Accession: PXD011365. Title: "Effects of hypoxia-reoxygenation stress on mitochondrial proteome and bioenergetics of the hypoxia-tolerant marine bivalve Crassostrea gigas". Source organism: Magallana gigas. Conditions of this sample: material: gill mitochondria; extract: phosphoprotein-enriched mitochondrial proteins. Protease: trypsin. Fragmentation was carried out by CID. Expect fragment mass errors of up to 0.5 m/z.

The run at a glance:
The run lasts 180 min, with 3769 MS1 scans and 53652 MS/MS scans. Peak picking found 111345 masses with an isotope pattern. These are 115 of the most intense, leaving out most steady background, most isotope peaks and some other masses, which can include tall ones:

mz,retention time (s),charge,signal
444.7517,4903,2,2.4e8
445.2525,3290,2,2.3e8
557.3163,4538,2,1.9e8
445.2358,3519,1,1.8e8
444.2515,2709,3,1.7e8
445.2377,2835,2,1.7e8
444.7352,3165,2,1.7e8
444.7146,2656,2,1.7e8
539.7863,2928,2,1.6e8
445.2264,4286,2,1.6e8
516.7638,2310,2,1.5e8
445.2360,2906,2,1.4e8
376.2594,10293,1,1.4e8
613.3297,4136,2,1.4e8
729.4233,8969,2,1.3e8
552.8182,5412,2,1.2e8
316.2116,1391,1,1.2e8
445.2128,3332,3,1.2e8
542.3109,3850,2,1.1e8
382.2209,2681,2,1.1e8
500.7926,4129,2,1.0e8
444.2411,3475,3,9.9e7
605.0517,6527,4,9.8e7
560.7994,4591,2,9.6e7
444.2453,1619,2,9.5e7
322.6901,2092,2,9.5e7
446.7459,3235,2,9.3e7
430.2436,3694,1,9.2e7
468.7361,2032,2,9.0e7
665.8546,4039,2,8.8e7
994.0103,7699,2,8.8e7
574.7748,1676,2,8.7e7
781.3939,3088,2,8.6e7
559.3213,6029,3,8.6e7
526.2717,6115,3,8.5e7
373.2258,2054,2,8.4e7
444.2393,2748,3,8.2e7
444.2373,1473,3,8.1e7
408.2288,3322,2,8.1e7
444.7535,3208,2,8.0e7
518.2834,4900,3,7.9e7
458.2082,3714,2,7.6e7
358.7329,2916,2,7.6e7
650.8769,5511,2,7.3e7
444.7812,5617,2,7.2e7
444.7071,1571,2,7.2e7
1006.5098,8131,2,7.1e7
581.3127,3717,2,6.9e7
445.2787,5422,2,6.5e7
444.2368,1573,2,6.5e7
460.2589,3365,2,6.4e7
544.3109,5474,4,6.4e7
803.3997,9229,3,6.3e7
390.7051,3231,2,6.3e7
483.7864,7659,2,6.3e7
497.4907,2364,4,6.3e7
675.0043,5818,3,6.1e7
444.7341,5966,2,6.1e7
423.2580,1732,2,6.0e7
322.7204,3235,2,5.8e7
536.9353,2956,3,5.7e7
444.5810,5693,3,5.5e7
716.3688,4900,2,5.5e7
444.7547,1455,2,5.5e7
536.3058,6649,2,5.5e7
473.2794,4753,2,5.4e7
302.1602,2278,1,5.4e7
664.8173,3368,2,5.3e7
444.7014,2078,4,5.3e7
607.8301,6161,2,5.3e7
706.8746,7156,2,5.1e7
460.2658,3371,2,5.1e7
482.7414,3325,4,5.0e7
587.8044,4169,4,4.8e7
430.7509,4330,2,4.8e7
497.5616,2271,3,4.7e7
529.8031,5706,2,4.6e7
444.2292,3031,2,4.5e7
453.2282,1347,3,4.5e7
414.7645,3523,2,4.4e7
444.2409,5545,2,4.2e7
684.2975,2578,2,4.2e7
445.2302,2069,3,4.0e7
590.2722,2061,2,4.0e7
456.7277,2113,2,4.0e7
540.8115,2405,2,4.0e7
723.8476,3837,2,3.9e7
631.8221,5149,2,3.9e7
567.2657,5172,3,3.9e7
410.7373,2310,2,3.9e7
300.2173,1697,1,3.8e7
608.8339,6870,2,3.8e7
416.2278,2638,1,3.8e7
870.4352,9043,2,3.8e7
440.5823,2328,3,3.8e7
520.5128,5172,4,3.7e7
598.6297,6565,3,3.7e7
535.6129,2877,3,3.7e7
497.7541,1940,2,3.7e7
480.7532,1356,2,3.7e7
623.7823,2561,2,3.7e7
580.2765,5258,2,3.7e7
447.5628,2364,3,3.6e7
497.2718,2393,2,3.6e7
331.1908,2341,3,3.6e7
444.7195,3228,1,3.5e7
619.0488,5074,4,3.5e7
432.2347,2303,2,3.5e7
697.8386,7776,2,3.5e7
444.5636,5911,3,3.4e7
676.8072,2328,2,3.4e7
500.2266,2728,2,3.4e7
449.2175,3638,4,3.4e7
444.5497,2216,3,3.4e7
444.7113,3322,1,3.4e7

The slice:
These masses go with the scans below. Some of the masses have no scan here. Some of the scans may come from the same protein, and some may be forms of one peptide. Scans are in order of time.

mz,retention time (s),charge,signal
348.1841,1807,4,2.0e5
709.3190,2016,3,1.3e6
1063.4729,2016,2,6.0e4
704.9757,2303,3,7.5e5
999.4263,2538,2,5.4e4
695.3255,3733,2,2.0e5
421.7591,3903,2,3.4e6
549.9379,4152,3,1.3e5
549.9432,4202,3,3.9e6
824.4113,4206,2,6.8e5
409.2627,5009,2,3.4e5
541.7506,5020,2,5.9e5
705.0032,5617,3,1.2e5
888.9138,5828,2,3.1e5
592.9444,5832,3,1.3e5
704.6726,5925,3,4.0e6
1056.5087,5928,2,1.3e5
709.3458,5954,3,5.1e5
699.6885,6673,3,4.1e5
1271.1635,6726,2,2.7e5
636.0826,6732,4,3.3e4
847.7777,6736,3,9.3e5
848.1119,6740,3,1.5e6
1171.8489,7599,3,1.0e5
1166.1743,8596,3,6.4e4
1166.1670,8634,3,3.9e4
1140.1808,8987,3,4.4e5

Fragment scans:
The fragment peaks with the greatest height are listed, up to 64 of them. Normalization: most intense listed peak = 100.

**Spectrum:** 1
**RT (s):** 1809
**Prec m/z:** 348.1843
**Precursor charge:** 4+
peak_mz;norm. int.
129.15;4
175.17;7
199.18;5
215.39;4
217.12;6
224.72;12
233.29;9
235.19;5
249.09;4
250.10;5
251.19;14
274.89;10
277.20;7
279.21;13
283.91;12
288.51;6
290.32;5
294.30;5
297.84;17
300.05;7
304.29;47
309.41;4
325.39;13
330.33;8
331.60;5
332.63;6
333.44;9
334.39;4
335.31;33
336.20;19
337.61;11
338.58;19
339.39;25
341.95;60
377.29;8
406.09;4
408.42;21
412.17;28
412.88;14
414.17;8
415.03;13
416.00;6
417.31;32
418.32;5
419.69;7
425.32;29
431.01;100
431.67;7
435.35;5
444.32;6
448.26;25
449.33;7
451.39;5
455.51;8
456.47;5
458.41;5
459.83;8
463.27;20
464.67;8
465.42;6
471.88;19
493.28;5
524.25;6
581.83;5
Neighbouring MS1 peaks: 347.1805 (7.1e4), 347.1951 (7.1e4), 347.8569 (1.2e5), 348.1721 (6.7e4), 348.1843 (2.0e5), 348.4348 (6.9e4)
Candidates: {"VKDEDKLNLC(cam)R": "99%"}
Protein: Gamma-secretase subunit PEN-2 (A0A8W8LCP5, Magallana gigas)
Peak identities: y1 = 175.17, y3^2 = 224.72, y2 = 335.31, y5^2 = 338.58, b7^2 = 415.03, y10^3 = 431.01, y3 = 448.26, y3 M+1 = 449.33, b8^2 = 471.88

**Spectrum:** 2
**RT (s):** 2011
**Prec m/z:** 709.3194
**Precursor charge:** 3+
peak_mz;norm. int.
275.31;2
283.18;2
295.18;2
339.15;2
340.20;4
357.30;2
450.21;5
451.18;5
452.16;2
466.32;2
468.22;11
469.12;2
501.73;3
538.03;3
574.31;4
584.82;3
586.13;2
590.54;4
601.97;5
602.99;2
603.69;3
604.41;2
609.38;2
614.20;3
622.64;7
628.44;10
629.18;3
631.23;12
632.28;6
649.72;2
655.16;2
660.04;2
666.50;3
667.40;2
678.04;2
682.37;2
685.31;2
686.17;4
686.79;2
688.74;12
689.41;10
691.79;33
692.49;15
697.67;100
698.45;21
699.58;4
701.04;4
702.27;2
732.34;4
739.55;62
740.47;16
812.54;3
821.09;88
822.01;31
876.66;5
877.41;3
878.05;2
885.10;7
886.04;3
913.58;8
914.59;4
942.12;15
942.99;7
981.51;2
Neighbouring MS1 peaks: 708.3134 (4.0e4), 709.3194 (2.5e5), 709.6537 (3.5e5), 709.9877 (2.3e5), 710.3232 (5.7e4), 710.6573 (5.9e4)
Candidates: {"ENGGQYTC(cam)E(me)AATQGAPSDKK": "85%", "another sequence or form": "15%"}
Protein: Neural cell adhesion molecule 1 (A0A8W8L5W6, Magallana gigas)
Peak identities: b4-H2O = 340.20, b5-H2O = 468.22, b5-H2O M+1 = 469.12, y10^2 = 501.73, y5 = 574.31, y18^3 or y6-NH3 = 628.44, b6-H2O = 631.23, y13^2 = 688.74, y14^2 = 739.55, y15^2 = 821.09, y16^2 = 885.10, y17^2 = 913.58, y18^2 = 942.12

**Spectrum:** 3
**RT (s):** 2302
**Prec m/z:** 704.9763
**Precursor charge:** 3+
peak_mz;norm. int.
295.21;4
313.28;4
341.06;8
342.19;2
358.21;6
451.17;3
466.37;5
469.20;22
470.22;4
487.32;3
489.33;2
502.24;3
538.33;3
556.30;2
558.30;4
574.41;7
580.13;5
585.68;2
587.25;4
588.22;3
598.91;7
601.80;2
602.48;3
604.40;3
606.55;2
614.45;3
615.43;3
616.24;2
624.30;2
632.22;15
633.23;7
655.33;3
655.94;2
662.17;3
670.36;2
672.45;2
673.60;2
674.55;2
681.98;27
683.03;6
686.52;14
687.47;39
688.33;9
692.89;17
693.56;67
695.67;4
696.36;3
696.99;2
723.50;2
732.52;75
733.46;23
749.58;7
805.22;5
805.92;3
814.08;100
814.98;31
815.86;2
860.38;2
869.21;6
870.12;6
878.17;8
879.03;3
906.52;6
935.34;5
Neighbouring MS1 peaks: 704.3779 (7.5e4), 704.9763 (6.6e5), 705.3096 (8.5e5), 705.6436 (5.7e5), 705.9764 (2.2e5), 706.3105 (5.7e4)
Against scan 2, this peptide measures about 13.03 Da lighter. The peaks in common include scan 2's y5. Moved by the same mass, divided by the ion's charge: scan 2's y13^2 to 681.98, y15^2 to 814.08, y16^2 to 878.17.
Candidates: {"EN(deam)GGQYTC(cam)EAATQGAPSDKK": "90%", "ENGGQ(deam)YTC(cam)EAATQGAPSDKK": "5%"}
The fragments leave the site open.
Protein: Neural cell adhesion molecule 1 (A0A8W8L5W6, Magallana gigas)
Peak identities (best match): b4-H2O = 341.06, b5-H2O = 469.20, b5 = 487.32, y5 = 574.41, y12^2 = 601.80, b6-H2O = 632.22, y13^2 = 681.98, y14^2 = 732.52, y15^2 = 814.08, y16^2 = 878.17, y17^2 = 906.52

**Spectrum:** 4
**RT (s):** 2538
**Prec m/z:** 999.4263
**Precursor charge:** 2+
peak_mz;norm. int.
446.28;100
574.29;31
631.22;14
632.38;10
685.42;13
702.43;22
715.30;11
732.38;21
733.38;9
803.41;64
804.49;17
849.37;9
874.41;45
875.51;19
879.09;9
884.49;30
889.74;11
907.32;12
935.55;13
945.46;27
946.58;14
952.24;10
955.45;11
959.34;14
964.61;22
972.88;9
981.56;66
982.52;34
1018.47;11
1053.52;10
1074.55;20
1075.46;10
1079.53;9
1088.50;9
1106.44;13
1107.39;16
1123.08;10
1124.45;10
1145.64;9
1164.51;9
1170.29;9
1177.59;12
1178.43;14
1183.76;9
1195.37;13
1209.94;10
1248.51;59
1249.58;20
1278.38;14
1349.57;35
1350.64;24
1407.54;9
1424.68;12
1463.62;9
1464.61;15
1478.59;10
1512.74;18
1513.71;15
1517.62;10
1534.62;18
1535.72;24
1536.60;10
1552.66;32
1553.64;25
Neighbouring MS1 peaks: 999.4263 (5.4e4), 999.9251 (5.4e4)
Candidates: {"ENGGQYTC(pam)EAATQGAPSDK": "75%", "another sequence or form": "25%"}
Protein: Neural cell adhesion molecule 1 (A0A8W8L5W6, Magallana gigas), if the peptide is right
Peak identities: y4 = 446.28, y6 = 574.29, b6-H2O = 631.22, y7 = 702.43, b7-H2O = 732.38, y8 = 803.41, y8 M+1 = 804.49, y16^2 = 849.37, y9 = 874.41, y9 M+1 = 875.51, b8-NH3 = 907.32, y10 = 945.46, y10 M+1 = 946.58, b9 = 1053.52, y11 = 1074.55, y11 M+1 = 1075.46, b10-H2O = 1106.44, b10-NH3 = 1107.39, b10 = 1124.45, b11-NH3 = 1178.43, b11 = 1195.37, y12 = 1248.51, y12 M+1 = 1249.58, y13 = 1349.57, y13 M+1 = 1350.64, b13-NH3 = 1407.54, b13 = 1424.68, b14-H2O = 1463.62, b14-NH3 = 1464.61, y14 = 1512.74, y14 M+1 = 1513.71, b15-H2O = 1534.62, b15-NH3 = 1535.72, b15-NH3 M+1 = 1536.60, b15 = 1552.66, b15 M+1 = 1553.64

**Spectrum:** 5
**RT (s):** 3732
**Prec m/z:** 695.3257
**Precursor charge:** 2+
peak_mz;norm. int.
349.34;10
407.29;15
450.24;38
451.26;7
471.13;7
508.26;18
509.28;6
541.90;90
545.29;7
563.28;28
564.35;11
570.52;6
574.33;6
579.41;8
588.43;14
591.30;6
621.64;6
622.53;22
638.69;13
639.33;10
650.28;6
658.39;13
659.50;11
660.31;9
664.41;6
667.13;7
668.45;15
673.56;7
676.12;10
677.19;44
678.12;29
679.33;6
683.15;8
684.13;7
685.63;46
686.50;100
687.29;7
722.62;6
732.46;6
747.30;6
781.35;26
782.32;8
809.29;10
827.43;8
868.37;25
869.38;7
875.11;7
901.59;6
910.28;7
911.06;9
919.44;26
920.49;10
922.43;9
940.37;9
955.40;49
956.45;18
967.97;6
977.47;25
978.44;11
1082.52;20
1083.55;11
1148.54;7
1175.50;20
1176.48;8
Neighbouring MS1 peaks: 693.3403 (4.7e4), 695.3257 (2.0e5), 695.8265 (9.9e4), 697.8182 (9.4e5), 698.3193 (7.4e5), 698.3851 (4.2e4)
Candidates: {"LTGYSSSMITC(pam)R": "70%", "another sequence or form": "30%"}
Protein: Neural cell adhesion molecule 1 (A0A8W8L5W6, Magallana gigas), if the peptide is right
Peak identities: a4 = 407.29, y3 = 450.24, y3 M+1 = 451.26, y4-H2O = 545.29, y4 = 563.28, y4 M+1 = 564.35, y10-H2O^2 = 579.41, y10^2 = 588.43, b6-H2O = 591.30, y11^2 = 638.69, parent-H2O^2 = 686.50, y6 = 781.35, y6 M+1 = 782.32, b8-H2O = 809.29, b8 = 827.43, y7 = 868.37, y7 M+1 = 869.38, b9-H2O = 922.43, b9 = 940.37, y8 = 955.40, y8 M+1 = 956.45, y10 = 1175.50, y10 M+1 = 1176.48

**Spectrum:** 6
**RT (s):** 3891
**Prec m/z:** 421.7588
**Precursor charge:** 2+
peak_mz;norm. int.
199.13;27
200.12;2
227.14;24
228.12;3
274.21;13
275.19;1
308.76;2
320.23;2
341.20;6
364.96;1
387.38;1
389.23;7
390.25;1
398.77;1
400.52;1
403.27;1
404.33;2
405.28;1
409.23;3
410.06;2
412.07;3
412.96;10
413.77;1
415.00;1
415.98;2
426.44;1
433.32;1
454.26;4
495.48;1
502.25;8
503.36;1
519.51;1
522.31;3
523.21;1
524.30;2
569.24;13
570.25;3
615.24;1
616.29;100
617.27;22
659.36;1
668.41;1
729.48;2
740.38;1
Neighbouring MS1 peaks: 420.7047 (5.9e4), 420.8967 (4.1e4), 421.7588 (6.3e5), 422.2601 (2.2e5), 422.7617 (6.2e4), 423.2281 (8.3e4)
Candidates: {"LINIDVR": "99%"}
Protein: Neural cell adhesion molecule 1 (A0A8W8L5W6, Magallana gigas)
Peak identities: a2 = 199.13, b2 = 227.14, y2 = 274.21, y5^2 = 308.76, b3 = 341.20, y3 = 389.23, y3 M+1 = 390.25, parent-H2O^2 = 412.96, b4 = 454.26, y4 = 502.25, y4 M+1 = 503.36, b5 = 569.24, b5 M+1 = 570.25, y5 = 616.29, y5 M+1 = 617.27

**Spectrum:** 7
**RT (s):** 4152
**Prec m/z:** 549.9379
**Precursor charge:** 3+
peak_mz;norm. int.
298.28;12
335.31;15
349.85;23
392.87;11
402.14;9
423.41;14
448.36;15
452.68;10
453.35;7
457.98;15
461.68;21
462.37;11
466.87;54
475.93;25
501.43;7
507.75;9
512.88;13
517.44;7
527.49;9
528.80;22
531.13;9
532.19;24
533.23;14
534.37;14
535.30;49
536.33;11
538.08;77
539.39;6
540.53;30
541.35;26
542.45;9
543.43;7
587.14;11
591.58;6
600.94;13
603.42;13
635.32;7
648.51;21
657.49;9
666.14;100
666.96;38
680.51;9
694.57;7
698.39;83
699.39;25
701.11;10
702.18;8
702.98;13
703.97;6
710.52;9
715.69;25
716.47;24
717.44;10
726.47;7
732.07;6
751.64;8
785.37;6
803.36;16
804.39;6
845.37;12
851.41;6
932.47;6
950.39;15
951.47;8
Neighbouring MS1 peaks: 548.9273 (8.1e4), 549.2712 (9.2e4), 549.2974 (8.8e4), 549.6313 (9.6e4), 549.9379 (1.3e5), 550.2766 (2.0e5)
Candidates: {"SKIEEESFYSISTK": "90%"}
Protein: Neural cell adhesion molecule 1 (A0A8W8L5W6, Magallana gigas)
Peak identities: y3 = 335.31, y6^2 or b6-H2O^2 = 349.85, b7^2 = 402.14, y7^2 = 423.41, y4 = 448.36, y8^2 = 466.87, b8^2 = 475.93, y5-H2O = 517.44, y9^2 = 531.13, y5 = 535.30, y5 M+1 = 536.33, b10^2 = 600.94, b11-H2O^2 = 648.51, b11^2 = 657.49, y6 = 698.39, y6 M+1 = 699.39, b12^2 = 701.11, b13^2 = 751.64, b7-H2O = 785.37, b7 = 803.36, b7 M+1 = 804.39, y7 = 845.37, b8 = 950.39, b8 M+1 = 951.47

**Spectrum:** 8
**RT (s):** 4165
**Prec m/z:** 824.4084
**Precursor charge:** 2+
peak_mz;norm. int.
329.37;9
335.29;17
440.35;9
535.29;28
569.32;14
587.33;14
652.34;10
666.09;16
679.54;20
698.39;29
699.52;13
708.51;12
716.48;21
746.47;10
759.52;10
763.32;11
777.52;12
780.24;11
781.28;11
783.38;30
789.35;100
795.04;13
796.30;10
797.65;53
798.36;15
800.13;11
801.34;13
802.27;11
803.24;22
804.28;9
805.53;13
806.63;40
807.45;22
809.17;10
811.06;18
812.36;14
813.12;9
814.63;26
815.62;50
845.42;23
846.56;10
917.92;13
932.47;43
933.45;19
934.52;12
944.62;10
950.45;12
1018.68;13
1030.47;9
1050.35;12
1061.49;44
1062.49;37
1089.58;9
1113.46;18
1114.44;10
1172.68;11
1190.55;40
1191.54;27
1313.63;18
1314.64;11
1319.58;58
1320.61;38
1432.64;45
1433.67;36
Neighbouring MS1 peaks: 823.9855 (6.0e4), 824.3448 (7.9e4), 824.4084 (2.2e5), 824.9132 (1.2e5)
The same neutral mass as scan 7, in a different charge state and at about the same time. Recurring here: that scan's b7, b8, y3, y5, y6 and y7.
Candidates: {"SKIEEESFYSISTK": "99%"}
Protein: Neural cell adhesion molecule 1 (A0A8W8L5W6, Magallana gigas)
Peak identities: y3 = 335.29, y5 = 535.29, b5-H2O = 569.32, b5 = 587.33, y6 = 698.39, y6 M+1 = 699.52, b7 = 803.24, b7 M+1 = 804.28, parent-H2O^2 = 815.62, y7 = 845.42, y7 M+1 = 846.56, y8 = 932.47, b8 = 950.45, y9 = 1061.49, y9 M+1 = 1062.49, b9 = 1113.46, b9 M+1 = 1114.44, y10 = 1190.55, y10 M+1 = 1191.54, b11 = 1313.63, b11 M+1 = 1314.64, y11 = 1319.58, y11 M+1 = 1320.61, y12 = 1432.64, y12 M+1 = 1433.67

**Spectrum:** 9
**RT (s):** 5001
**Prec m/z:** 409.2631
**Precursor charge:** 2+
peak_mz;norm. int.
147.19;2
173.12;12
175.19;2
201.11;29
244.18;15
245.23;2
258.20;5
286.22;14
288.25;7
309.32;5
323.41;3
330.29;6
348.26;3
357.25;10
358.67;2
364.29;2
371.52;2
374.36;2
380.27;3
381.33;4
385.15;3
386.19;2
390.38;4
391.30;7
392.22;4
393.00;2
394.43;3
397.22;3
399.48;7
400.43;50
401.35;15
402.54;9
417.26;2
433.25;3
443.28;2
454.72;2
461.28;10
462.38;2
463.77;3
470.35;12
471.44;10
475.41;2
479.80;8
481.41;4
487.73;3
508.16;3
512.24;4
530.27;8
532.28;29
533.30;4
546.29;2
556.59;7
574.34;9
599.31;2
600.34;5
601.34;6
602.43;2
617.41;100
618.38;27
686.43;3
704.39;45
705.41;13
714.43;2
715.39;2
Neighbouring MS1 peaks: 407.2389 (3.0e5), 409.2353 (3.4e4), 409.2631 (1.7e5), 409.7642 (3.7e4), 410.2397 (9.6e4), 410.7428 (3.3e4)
Candidates: {"ISFLIPK": "90%", "LSFLLPK": "5%"}
The I/L forms fit the peaks equally well.
Protein: Gamma-secretase subunit PEN-2 (A0A8W8LCP5, Magallana gigas)
Peak identities (best match): y1 = 147.19, a2 = 173.12, b2 = 201.11, y2 = 244.18, b3 = 348.26, y3 = 357.25, parent-H2O^2 = 400.43, a4 = 433.25, b4-H2O = 443.28, b4 = 461.28, b4 M+1 = 462.38, y4 = 470.35, b5 = 574.34, y5-NH3 = 600.34, y5 = 617.41, y5 M+1 = 618.38, y6-H2O = 686.43, y6 = 704.39, y6 M+1 = 705.41

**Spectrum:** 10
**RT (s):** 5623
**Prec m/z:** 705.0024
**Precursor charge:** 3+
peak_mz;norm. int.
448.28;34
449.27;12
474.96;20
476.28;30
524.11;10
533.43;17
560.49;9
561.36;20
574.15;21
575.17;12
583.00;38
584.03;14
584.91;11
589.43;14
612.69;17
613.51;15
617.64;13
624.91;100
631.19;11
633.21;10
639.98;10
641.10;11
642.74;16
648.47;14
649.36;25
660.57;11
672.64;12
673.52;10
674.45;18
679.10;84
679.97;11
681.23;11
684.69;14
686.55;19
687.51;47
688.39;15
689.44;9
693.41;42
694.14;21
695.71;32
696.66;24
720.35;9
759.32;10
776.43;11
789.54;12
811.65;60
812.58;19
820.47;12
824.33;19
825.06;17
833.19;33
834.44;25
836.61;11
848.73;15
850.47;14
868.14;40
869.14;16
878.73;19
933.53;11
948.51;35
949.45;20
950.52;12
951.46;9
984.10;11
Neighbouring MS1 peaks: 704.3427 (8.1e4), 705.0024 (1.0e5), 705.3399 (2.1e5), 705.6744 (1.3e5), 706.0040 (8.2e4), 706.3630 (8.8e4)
Candidates: {"SVLHNDGLDN(deam)VNC(cam)LIDGEK": "45%", "SVLHNDGLDNVN(deam)C(cam)LIDGEK": "40%", "SVLHNDGLDNVNC(cam)LIDGEK isolated at M+1": "10%"}
Protein: Uncharacterized protein (A0A8W8IC03, Magallana gigas)
Peak identities (best match): y4 = 448.28, y4 M+1 = 449.27, b9^2 = 476.28, y5 = 561.36, b6-NH3 = 649.36, y6 = 674.45, y12^2 = 695.71, b13^2 = 720.35, y7 = 834.44, y8 = 948.51, y8 M+1 = 949.45, b18^2 = 984.10

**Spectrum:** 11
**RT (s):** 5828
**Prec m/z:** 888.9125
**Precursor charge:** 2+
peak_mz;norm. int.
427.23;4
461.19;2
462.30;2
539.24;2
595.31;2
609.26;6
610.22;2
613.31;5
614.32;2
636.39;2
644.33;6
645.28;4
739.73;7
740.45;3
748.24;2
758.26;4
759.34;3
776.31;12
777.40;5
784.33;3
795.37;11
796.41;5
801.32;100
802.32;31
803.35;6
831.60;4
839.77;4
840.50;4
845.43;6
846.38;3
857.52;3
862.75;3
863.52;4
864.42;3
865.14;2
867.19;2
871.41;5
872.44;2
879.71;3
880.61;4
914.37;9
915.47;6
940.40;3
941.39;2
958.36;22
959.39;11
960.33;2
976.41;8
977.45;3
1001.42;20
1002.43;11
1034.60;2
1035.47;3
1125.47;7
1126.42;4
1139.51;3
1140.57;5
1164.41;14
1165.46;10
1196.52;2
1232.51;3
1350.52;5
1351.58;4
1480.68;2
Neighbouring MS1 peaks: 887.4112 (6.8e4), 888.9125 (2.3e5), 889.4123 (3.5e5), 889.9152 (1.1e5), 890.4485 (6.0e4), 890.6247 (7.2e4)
Candidates: {"PTVEWYSIPNENGDR": "99%"}
Protein: Neural cell adhesion molecule 1 (A0A8W8L5W6, Magallana gigas)
Peak identities: b4 = 427.23, y4 = 461.19, b5-H2O = 595.31, b5 = 613.31, b5 M+1 = 614.32, a6 = 748.24, b6-H2O = 758.26, b6 = 776.31, b6 M+1 = 777.40, y7-NH3 = 784.33, y7 = 801.32, y7 M+1 = 802.32, y8 = 914.37, y8 M+1 = 915.47, b8-H2O = 958.36, b8-H2O M+1 = 959.39, b8 = 976.41, b8 M+1 = 977.45, y9 = 1001.42, y9 M+1 = 1002.43, y10 = 1164.41, y10 M+1 = 1165.46, y11 = 1350.52, y11 M+1 = 1351.58

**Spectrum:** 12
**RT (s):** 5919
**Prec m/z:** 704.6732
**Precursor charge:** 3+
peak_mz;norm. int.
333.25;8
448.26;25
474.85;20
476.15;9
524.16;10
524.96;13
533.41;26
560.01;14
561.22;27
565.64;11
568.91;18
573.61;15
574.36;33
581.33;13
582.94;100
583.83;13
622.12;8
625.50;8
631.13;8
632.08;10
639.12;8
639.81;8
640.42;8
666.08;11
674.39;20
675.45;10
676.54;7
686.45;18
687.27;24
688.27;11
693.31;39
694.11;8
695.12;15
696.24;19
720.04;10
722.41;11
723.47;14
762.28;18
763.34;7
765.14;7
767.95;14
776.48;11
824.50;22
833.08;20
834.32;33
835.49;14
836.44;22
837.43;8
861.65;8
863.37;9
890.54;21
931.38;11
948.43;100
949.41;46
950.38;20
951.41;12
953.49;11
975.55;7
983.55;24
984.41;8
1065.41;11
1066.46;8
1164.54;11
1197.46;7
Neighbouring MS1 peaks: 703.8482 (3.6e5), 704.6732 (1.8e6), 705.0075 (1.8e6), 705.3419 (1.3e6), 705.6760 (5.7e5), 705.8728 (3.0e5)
Candidates: {"SVLHNDGLDNVNC(cam)LIDGEK": "99%"}
Protein: Uncharacterized protein (A0A8W8IC03, Magallana gigas)
Peak identities: y3 = 333.25, y4 = 448.26, y8^2 = 474.85, b9^2 = 476.15, y9^2 or b10-H2O^2 = 524.16, b10^2 = 533.41, y5 = 561.22, y10^2 = 581.33, b11^2 = 582.94, b12^2 = 639.81, y6 = 674.39, y6 M+1 = 675.45, b13^2 = 720.04, b14^2 = 776.48, b15^2 = 833.08, y7 = 834.32, y7 M+1 = 835.49, b8 = 836.44, b8 M+1 = 837.43, b16^2 = 890.54, y8-NH3 = 931.38, y8 = 948.43, y8 M+1 = 949.41, b18^2 = 983.55, b10 = 1065.41, b10 M+1 = 1066.46, b11 = 1164.54

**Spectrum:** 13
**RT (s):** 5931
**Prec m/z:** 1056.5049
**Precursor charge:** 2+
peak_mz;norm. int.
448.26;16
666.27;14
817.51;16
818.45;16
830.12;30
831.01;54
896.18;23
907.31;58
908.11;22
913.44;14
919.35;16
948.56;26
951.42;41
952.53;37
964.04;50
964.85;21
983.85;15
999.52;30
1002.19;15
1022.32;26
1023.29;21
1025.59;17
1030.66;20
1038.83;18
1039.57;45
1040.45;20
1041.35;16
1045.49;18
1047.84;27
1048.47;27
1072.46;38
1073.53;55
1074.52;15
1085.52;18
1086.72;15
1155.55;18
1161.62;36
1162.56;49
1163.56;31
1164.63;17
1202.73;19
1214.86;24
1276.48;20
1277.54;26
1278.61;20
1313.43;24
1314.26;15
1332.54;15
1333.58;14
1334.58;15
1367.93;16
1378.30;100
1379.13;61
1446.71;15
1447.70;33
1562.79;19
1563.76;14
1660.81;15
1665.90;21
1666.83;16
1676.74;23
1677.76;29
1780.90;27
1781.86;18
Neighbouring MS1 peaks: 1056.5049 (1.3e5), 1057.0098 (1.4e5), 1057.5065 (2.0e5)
Candidates: {"SVLHNDGLDNVNC(cam)LIDGEK": "99%"}
Protein: Uncharacterized protein (A0A8W8IC03, Magallana gigas)
Peak identities: y4 = 448.26, b6 = 666.27, y7-NH3 = 817.51, y16^2 = 907.31, y8 = 948.56, b9 = 951.42, y9-NH3 = 1030.66, parent-H2O^2 = 1047.84, y10 = 1161.62, y11 = 1276.48, y13 = 1446.71

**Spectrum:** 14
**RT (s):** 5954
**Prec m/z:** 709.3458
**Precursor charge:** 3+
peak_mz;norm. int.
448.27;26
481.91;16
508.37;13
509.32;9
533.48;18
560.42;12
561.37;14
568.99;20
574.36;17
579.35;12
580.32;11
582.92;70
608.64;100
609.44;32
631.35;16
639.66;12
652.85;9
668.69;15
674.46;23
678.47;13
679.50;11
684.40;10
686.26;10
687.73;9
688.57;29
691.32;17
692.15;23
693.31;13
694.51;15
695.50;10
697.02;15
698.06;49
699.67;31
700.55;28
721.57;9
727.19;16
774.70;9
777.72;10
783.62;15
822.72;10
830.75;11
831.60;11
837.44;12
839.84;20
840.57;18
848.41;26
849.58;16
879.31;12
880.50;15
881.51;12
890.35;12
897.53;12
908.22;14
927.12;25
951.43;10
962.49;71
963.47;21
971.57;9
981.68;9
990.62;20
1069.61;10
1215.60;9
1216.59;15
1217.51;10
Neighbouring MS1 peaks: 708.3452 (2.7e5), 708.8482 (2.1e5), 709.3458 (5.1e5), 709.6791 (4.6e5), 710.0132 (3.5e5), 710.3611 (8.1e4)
Relative to scan 12, the neutral mass is about 14.02 Da heavier. Recurring here: scan 12's b10^2, b11^2, y4, y5 and y6. Shifted by that mass, divided by the ion's charge: scan 12's b13^2 to 727.19, b14^2 to 783.62, b16^2 to 897.53, b18^2 to 990.62, y7 to 848.41.
Candidates: {"SVLHNDGLDNVNC(pam)LIDGEK": "75%", "another sequence or form": "25%"}
Protein: Uncharacterized protein (A0A8W8IC03, Magallana gigas), if the peptide is right
Peak identities: y4 = 448.27, b10^2 = 533.48, y5 = 561.37, b11^2 = 582.92, y6 = 674.46, b13^2 = 727.19, b14^2 = 783.62, y7 = 848.41, y7 M+1 = 849.58, b16^2 = 897.53, b9 = 951.43, y8 = 962.49, y8 M+1 = 963.47, b18^2 = 990.62

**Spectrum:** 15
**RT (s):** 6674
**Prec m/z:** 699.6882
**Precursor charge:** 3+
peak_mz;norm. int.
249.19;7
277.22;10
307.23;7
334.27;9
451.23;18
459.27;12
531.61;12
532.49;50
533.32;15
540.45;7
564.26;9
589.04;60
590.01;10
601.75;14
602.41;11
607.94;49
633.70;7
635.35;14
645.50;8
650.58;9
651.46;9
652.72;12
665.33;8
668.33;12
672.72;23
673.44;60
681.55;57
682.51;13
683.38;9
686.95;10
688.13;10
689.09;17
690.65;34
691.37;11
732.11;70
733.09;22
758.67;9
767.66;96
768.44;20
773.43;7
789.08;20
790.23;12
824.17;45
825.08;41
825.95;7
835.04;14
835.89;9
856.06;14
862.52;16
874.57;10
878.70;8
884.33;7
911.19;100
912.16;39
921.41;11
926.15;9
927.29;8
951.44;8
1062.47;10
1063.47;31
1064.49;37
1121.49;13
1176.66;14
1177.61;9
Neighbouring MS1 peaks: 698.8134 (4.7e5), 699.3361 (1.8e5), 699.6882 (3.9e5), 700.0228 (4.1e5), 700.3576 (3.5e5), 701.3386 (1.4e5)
Candidates: {"FEC(pam)LATGKPPPEYLWFK": "90%"}
Protein: Neural cell adhesion molecule 1 (A0A8W8L5W6, Magallana gigas)
Peak identities: a2 = 249.19, b2 or y2-NH3 = 277.22, b3 = 451.23, y8^2 = 540.45, b4 = 564.26, y9^2 = 589.04, y15^3 = 607.94, b5 = 635.35, y11^2 = 681.55, y12^2 = 732.11, y13^2 = 767.66, y14^2 = 824.17, y15^2 = 911.19, b8 = 921.41, y9 = 1176.66, y9 M+1 = 1177.61

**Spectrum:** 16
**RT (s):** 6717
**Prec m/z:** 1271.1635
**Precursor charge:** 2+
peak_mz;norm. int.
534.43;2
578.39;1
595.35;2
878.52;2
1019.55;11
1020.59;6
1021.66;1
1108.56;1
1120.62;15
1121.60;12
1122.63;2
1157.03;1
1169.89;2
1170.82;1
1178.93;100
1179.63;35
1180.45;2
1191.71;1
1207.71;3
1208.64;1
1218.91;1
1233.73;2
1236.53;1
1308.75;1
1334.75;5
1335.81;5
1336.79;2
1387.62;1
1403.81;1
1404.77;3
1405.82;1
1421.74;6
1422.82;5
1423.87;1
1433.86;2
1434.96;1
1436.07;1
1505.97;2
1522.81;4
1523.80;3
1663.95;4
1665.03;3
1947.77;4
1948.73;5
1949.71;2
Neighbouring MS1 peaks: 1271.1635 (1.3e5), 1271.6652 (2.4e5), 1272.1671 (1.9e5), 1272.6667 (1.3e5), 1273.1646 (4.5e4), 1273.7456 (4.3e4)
Candidates: {"ANPPSQPSVTEVTITPTTADFIVR": "90%"}
Protein: a variant or close relative of Neural cell adhesion molecule 1 (A0A8W8L5W6, Magallana gigas)
Peak identities: y4 = 534.43, b6 = 595.35, b9 = 878.52, y9 = 1019.55, y9 M+1 = 1020.59, b11 = 1108.56, y10 = 1120.62, y10 M+1 = 1121.60, y22-H2O^2 = 1169.89, y22^2 = 1178.93, a12 = 1179.63, b12 = 1207.71, b12 M+1 = 1208.64, y11 = 1233.73, y12 = 1334.75, y12 M+1 = 1335.81, b14-NH3 = 1404.77, b14-NH3 M+1 = 1405.82, b14 = 1421.74, b14 M+1 = 1422.82, b15-NH3 = 1505.97, b15 = 1522.81, b15 M+1 = 1523.80, y15 = 1663.95, y15 M+1 = 1665.03

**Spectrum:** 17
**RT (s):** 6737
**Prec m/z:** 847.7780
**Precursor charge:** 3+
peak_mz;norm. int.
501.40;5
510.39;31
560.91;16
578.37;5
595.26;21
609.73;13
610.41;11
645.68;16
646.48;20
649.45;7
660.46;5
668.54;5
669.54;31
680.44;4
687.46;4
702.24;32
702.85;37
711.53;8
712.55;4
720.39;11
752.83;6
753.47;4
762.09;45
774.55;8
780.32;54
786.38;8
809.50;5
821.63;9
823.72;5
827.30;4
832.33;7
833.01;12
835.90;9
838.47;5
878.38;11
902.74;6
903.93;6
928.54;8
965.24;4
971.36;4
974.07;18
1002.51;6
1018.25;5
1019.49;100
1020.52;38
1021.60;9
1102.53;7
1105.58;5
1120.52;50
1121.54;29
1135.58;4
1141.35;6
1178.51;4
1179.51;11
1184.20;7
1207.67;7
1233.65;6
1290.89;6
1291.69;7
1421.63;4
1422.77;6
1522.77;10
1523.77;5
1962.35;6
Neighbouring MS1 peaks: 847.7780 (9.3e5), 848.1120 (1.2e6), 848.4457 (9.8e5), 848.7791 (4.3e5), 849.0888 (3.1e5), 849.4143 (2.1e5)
The same neutral mass as scan 16, at another charge and at about the same time. Recurring here: that scan's b9, b12, b14, b15, y9, y10, y11 and y22^2.
Candidates: {"ANPPSQPSVTEVTITPTTADFIVR": "90%"}
Protein: a variant or close relative of Neural cell adhesion molecule 1 (A0A8W8L5W6, Magallana gigas)
Peak identities: y9^2 = 510.39, y10^2 = 560.91, b6 = 595.26, b13-H2O^2 = 645.68, y5 = 649.45, b14-H2O^2 = 702.85, b14^2 = 711.53, y6 = 720.39, b15-H2O^2 = 752.83, b15^2 = 762.09, y15^2 = 832.33, b9 = 878.38, y18^2 = 974.07, y9-NH3 = 1002.51, y9 = 1019.49, y9 M+1 = 1020.52, y10-H2O = 1102.53, y10 = 1120.52, y10 M+1 = 1121.54, y22^2 = 1178.51, b23^2 = 1184.20, b12 = 1207.67, y11 = 1233.65, b13-NH3 = 1291.69, b14 = 1421.63, b15 = 1522.77, b15 M+1 = 1523.77

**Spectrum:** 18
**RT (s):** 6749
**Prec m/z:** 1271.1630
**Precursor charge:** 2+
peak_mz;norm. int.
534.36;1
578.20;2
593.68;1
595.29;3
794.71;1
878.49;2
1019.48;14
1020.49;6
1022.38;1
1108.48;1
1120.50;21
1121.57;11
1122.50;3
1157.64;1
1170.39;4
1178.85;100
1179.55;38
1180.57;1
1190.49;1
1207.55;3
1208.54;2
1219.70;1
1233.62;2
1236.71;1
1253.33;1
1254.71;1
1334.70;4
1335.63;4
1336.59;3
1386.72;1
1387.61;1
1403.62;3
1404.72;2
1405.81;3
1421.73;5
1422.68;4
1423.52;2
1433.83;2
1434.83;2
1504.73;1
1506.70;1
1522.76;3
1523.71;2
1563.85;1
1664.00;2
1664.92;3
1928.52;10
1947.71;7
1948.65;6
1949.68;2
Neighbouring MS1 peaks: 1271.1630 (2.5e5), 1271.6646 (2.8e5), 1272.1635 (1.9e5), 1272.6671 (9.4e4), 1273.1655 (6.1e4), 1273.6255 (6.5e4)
Same neutral mass as scan 17, in a different charge state and at about the same time. Shared peaks include scan 17's b6, b12, b14, b15, y9, y10, y11 and y22^2.
Candidates: {"ANPPSQPSVTEVTITPTTADFIVR": "90%"}
Protein: a variant or close relative of Neural cell adhesion molecule 1 (A0A8W8L5W6, Magallana gigas)
Peak identities: y4 = 534.36, b6-NH3 = 578.20, b6 = 595.29, y9 = 1019.48, y9 M+1 = 1020.49, b11 = 1108.48, y10 = 1120.50, y10 M+1 = 1121.57, y22^2 = 1178.85, a12 = 1179.55, b12 = 1207.55, b12 M+1 = 1208.54, y11 = 1233.62, y12 = 1334.70, y12 M+1 = 1335.63, b14-H2O = 1403.62, b14 = 1421.73, b14 M+1 = 1422.68, y13 = 1433.83, y13 M+1 = 1434.83, b15-H2O = 1504.73, b15 = 1522.76, b15 M+1 = 1523.71

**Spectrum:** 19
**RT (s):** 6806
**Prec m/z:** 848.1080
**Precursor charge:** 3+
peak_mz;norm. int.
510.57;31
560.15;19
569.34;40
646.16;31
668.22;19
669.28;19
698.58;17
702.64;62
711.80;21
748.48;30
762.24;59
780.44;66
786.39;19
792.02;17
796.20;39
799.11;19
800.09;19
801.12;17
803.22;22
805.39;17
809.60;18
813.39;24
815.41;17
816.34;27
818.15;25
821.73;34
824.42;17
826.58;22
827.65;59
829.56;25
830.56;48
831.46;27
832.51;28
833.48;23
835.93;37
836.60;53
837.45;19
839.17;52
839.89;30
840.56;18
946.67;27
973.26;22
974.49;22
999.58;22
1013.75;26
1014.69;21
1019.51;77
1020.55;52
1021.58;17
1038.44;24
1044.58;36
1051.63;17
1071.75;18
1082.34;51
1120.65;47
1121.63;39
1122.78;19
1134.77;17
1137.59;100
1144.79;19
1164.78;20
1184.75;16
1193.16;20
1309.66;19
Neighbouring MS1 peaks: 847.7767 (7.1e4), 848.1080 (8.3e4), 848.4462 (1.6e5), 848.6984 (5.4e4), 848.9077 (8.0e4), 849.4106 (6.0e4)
Candidates: {"ANPPSQ(deam)PSVTEVTITPTTADFIVR": "45%", "AN(deam)PPSQPSVTEVTITPTTADFIVR": "35%", "another sequence or form": "20%"}
The fragments leave the site open.
Protein: a variant or close relative of Neural cell adhesion molecule 1 (A0A8W8L5W6, Magallana gigas), if the peptide is right
Peak identities (best match): y9^2 = 510.57, y12^2 = 668.22, b14^2 = 711.80, b8 = 780.44, y7 = 821.73, y15^2 = 832.51, y9 = 1019.51, y9 M+1 = 1020.55, y20^2 = 1082.34, y10 = 1120.65, y10 M+1 = 1121.63, b23^2 = 1184.75, b13 = 1309.66

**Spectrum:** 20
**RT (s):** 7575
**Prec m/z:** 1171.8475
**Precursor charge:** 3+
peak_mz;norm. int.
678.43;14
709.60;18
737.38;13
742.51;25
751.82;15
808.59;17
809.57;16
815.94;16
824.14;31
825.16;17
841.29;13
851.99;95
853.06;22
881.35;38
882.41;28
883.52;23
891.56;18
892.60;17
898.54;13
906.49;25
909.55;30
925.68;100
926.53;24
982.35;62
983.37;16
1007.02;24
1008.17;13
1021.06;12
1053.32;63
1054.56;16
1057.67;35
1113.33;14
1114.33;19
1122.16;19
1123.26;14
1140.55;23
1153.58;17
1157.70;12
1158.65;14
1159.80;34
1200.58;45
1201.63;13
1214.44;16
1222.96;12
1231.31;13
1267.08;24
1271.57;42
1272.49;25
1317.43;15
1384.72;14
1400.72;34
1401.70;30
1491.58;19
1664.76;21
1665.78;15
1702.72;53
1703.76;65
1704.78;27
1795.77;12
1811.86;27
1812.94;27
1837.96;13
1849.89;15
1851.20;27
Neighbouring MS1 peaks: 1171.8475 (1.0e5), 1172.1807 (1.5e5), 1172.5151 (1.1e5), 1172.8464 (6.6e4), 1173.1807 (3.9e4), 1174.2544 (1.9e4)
Candidates: {"QTFSGHESDINAITYFPNGYAFATGSDDATC(cam)R": "90%"}
Protein: Guanine nucleotide-binding protein subunit beta (CGI_10019080, K1PWZ3, Magallana gigas)
Peak identities: y6 = 737.38, b14^2 = 751.82, y16^2 = 851.99, y8 = 881.35, b16^2 = 906.49, y17^2 = 925.68, y9 = 982.35, y9 M+1 = 983.37, y18^2 = 1007.02, y10 = 1053.32, y19^2 = 1057.67, y20^2 = 1114.33, b20^2 = 1122.16, y21-H2O^2 = 1140.55, b21^2 = 1157.70, y11 = 1200.58, y11 M+1 = 1201.63, b22^2 = 1231.31, y12 = 1271.57, y12 M+1 = 1272.49, b24^2 = 1317.43, b13 = 1400.72, b13 M+1 = 1401.70, y14 = 1491.58, b15 = 1664.76, b15 M+1 = 1665.78, y16 = 1702.72, y16 M+1 = 1703.76, b16 = 1811.86, b16 M+1 = 1812.94, y17 = 1849.89

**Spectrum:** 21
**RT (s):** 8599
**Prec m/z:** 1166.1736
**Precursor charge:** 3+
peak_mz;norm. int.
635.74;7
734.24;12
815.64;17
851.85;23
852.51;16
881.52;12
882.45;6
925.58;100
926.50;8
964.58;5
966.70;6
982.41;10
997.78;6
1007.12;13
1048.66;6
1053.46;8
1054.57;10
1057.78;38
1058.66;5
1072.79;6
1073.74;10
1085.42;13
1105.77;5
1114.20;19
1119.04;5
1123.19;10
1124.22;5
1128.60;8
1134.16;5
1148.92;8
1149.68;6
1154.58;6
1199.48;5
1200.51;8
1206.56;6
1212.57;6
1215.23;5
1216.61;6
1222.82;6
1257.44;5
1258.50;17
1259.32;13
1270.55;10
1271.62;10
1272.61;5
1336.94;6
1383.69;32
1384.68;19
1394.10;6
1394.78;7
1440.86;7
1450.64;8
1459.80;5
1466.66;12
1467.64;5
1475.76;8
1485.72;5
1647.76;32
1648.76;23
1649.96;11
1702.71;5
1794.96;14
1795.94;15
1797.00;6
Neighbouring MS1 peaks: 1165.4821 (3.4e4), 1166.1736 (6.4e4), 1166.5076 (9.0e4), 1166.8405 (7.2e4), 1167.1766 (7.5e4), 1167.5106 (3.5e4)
Against scan 20, this peptide measures about 17.02 Da lighter. Shared peaks include scan 20's y10, y11, y16, y16^2, y17^2, y18^2, y19^2 and y20^2. Moved by the same mass, divided by the ion's charge: scan 20's b13 to 1383.69, b15 to 1647.76, b16 to 1794.96, b22^2 to 1222.82.
Candidates: {"(pyro)-QTFSGHESDINAITYFPNGYAFATGSDDATC(cam)R": "90%"}
Protein: Guanine nucleotide-binding protein subunit beta (CGI_10019080, K1PWZ3, Magallana gigas)
Peak identities: y16^2 = 851.85, y8 = 881.52, y8 M+1 = 882.45, y17^2 = 925.58, y9 = 982.41, y18^2 = 1007.12, y19-H2O^2 = 1048.66, y10 = 1053.46, y19^2 = 1057.78, b10 = 1085.42, y20^2 = 1114.20, b11 = 1199.48, y11 = 1200.51, y22^2 = 1206.56, b22^2 = 1222.82, b23^2 = 1258.50, b12 = 1270.55, b13 = 1383.69, b13 M+1 = 1384.68, b14-H2O = 1466.66, b15 = 1647.76, b15 M+1 = 1648.76, y16 = 1702.71, b16 = 1794.96, b16 M+1 = 1795.94

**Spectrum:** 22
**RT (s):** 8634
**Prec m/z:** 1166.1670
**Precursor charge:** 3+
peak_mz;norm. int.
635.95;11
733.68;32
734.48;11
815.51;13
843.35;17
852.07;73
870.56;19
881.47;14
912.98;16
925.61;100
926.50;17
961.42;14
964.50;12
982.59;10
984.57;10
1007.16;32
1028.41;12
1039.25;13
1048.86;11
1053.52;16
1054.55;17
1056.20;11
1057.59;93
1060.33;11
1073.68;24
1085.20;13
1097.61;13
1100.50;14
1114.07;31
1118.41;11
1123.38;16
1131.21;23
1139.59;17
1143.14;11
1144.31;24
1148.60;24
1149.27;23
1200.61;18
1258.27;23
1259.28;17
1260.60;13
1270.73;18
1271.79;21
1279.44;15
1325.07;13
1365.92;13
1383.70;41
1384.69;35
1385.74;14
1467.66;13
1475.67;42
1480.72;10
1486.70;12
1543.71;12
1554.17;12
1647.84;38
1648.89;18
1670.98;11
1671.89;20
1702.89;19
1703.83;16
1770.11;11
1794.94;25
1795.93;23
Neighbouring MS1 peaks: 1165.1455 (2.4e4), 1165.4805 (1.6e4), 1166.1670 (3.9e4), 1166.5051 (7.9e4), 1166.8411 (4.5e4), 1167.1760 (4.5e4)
Same precursor as scan 21. The peaks in common include scan 21's y9, y10, y11, y16, y16^2, y17^2, y18^2 and y19^2.
Candidates: {"(pyro)-QTFSGHESDINAITYFPNGYAFATGSDDATC(cam)R": "90%"}
Protein: Guanine nucleotide-binding protein subunit beta (CGI_10019080, K1PWZ3, Magallana gigas)
Peak identities: b12^2 = 635.95, y16^2 = 852.07, y8 = 881.47, y17^2 = 925.61, y9-H2O = 964.50, y9 = 982.59, y18^2 = 1007.16, y10 = 1053.52, y19^2 = 1057.59, b21^2 = 1149.27, y11 = 1200.61, b23^2 = 1258.27, b12 = 1270.73, y12 = 1271.79, b13 = 1383.70, b13 M+1 = 1384.69, b15 = 1647.84, b15 M+1 = 1648.89, y16 = 1702.89, y16 M+1 = 1703.83, b16 = 1794.94, b16 M+1 = 1795.93

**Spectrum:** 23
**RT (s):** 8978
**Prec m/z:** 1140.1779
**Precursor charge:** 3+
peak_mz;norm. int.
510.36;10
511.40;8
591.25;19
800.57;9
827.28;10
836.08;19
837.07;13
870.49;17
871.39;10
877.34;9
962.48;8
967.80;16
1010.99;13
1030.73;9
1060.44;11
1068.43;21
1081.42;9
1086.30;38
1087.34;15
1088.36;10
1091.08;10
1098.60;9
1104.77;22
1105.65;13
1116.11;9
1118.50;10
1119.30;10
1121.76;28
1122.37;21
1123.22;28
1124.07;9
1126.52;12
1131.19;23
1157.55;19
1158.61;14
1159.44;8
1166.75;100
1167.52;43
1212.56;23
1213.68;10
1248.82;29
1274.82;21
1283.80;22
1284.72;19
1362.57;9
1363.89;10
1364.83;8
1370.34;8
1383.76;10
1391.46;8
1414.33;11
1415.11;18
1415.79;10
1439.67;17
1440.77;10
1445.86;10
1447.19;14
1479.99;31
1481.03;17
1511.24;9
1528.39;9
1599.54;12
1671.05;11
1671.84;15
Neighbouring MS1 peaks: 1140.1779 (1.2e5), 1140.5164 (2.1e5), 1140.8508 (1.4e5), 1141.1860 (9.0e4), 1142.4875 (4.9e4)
Candidates: {"SSWVMTC(cam)AYAPSGSYVAC(cam)GGLDN(deam)IC(cam)SIYSLK": "80%", "SSWVMTC(cam)AYAPSGSYVAC(cam)GGLDNIC(cam)SIYSLK isolated at M+1": "10%"}
The extra dalton could be deamidation or an isotope peak.
Protein: Guanine nucleotide-binding protein subunit beta (CGI_10019080, K1PWZ3, Magallana gigas)
Peak identities (best match): y4 = 510.36, b5 = 591.25, y7 = 870.49, y7 M+1 = 871.39, y17^2 = 967.80, y18^2 = 1010.99, b9-H2O = 1068.43, b9 = 1086.30, b9 M+1 = 1087.34, y9 = 1098.60, b10 = 1157.55, b10 M+1 = 1158.61, y22^2 = 1166.75, y23^2 = 1248.82, y12 = 1383.76, y13 = 1440.77, y27^2 = 1479.99, y15 = 1671.84

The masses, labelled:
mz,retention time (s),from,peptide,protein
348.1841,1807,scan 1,VKDEDKLNLC(cam)R,Gamma-secretase subunit PEN-2 (A0A8W8LCP5)
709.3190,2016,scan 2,ENGGQYTC(cam)E(me)AATQGAPSDKK,Neural cell adhesion molecule 1 (A0A8W8L5W6)
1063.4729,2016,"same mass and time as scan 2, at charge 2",ENGGQYTC(cam)E(me)AATQGAPSDKK,Neural cell adhesion molecule 1 (A0A8W8L5W6)
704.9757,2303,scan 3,EN(deam)GGQYTC(cam)EAATQGAPSDKK (site uncertain),Neural cell adhesion molecule 1 (A0A8W8L5W6)
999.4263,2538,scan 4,ENGGQYTC(pam)EAATQGAPSDK (uncertain),"Neural cell adhesion molecule 1 (A0A8W8L5W6), if the peptide is right"
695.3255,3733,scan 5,LTGYSSSMITC(pam)R (uncertain),"Neural cell adhesion molecule 1 (A0A8W8L5W6), if the peptide is right"
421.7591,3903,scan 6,LINIDVR,Neural cell adhesion molecule 1 (A0A8W8L5W6)
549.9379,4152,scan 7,SKIEEESFYSISTK,Neural cell adhesion molecule 1 (A0A8W8L5W6)
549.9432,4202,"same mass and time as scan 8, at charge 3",SKIEEESFYSISTK,Neural cell adhesion molecule 1 (A0A8W8L5W6)
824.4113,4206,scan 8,SKIEEESFYSISTK,Neural cell adhesion molecule 1 (A0A8W8L5W6)
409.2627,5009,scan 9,ISFLIPK,Gamma-secretase subunit PEN-2 (A0A8W8LCP5)
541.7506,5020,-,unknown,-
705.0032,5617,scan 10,SVLHNDGLDN(deam)VNC(cam)LIDGEK (modification uncertain),Uncharacterized protein (A0A8W8IC03)
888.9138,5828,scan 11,PTVEWYSIPNENGDR,Neural cell adhesion molecule 1 (A0A8W8L5W6)
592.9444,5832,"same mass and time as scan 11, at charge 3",PTVEWYSIPNENGDR,Neural cell adhesion molecule 1 (A0A8W8L5W6)
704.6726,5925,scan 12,SVLHNDGLDNVNC(cam)LIDGEK,Uncharacterized protein (A0A8W8IC03)
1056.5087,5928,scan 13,SVLHNDGLDNVNC(cam)LIDGEK,Uncharacterized protein (A0A8W8IC03)
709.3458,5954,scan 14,SVLHNDGLDNVNC(pam)LIDGEK (uncertain),"Uncharacterized protein (A0A8W8IC03), if the peptide is right"
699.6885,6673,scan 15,FEC(pam)LATGKPPPEYLWFK,Neural cell adhesion molecule 1 (A0A8W8L5W6)
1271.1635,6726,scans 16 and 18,ANPPSQPSVTEVTITPTTADFIVR,a variant or close relative of Neural cell adhesion molecule 1 (A0A8W8L5W6)
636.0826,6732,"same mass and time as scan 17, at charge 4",ANPPSQPSVTEVTITPTTADFIVR,a variant or close relative of Neural cell adhesion molecule 1 (A0A8W8L5W6)
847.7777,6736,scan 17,ANPPSQPSVTEVTITPTTADFIVR,a variant or close relative of Neural cell adhesion molecule 1 (A0A8W8L5W6)
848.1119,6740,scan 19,ANPPSQ(deam)PSVTEVTITPTTADFIVR (only a guess),"a variant or close relative of Neural cell adhesion molecule 1 (A0A8W8L5W6), if the peptide is right"
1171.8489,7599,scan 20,QTFSGHESDINAITYFPNGYAFATGSDDATC(cam)R,Guanine nucleotide-binding protein subunit beta (K1PWZ3)
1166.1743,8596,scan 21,(pyro)-QTFSGHESDINAITYFPNGYAFATGSDDATC(cam)R,Guanine nucleotide-binding protein subunit beta (K1PWZ3)
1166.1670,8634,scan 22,(pyro)-QTFSGHESDINAITYFPNGYAFATGSDDATC(cam)R,Guanine nucleotide-binding protein subunit beta (K1PWZ3)
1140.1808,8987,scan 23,SSWVMTC(cam)AYAPSGSYVAC(cam)GGLDN(deam)IC(cam)SIYSLK (uncertain),Guanine nucleotide-binding protein subunit beta (K1PWZ3)

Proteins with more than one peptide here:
- Scans 1 and 9: 2 peptides of Gamma-secretase subunit PEN-2 (A0A8W8LCP5, Magallana gigas). These scans cover residues 6-16 and 92-98 of its 101 residues.
- Scans 2, 3, 6, 7, 8, 11, 15, 16, 17 and 18: 6 peptides of Neural cell adhesion molecule 1 (A0A8W8L5W6, Magallana gigas) or of its close relatives. Scans 4, 5 and 19 may belong here too.
- Scans 20, 21, 22 and 23: 2 peptides of Guanine nucleotide-binding protein subunit beta (CGI_10019080, K1PWZ3, Magallana gigas). These scans cover residues 98-128 and 221-252 of its 341 residues.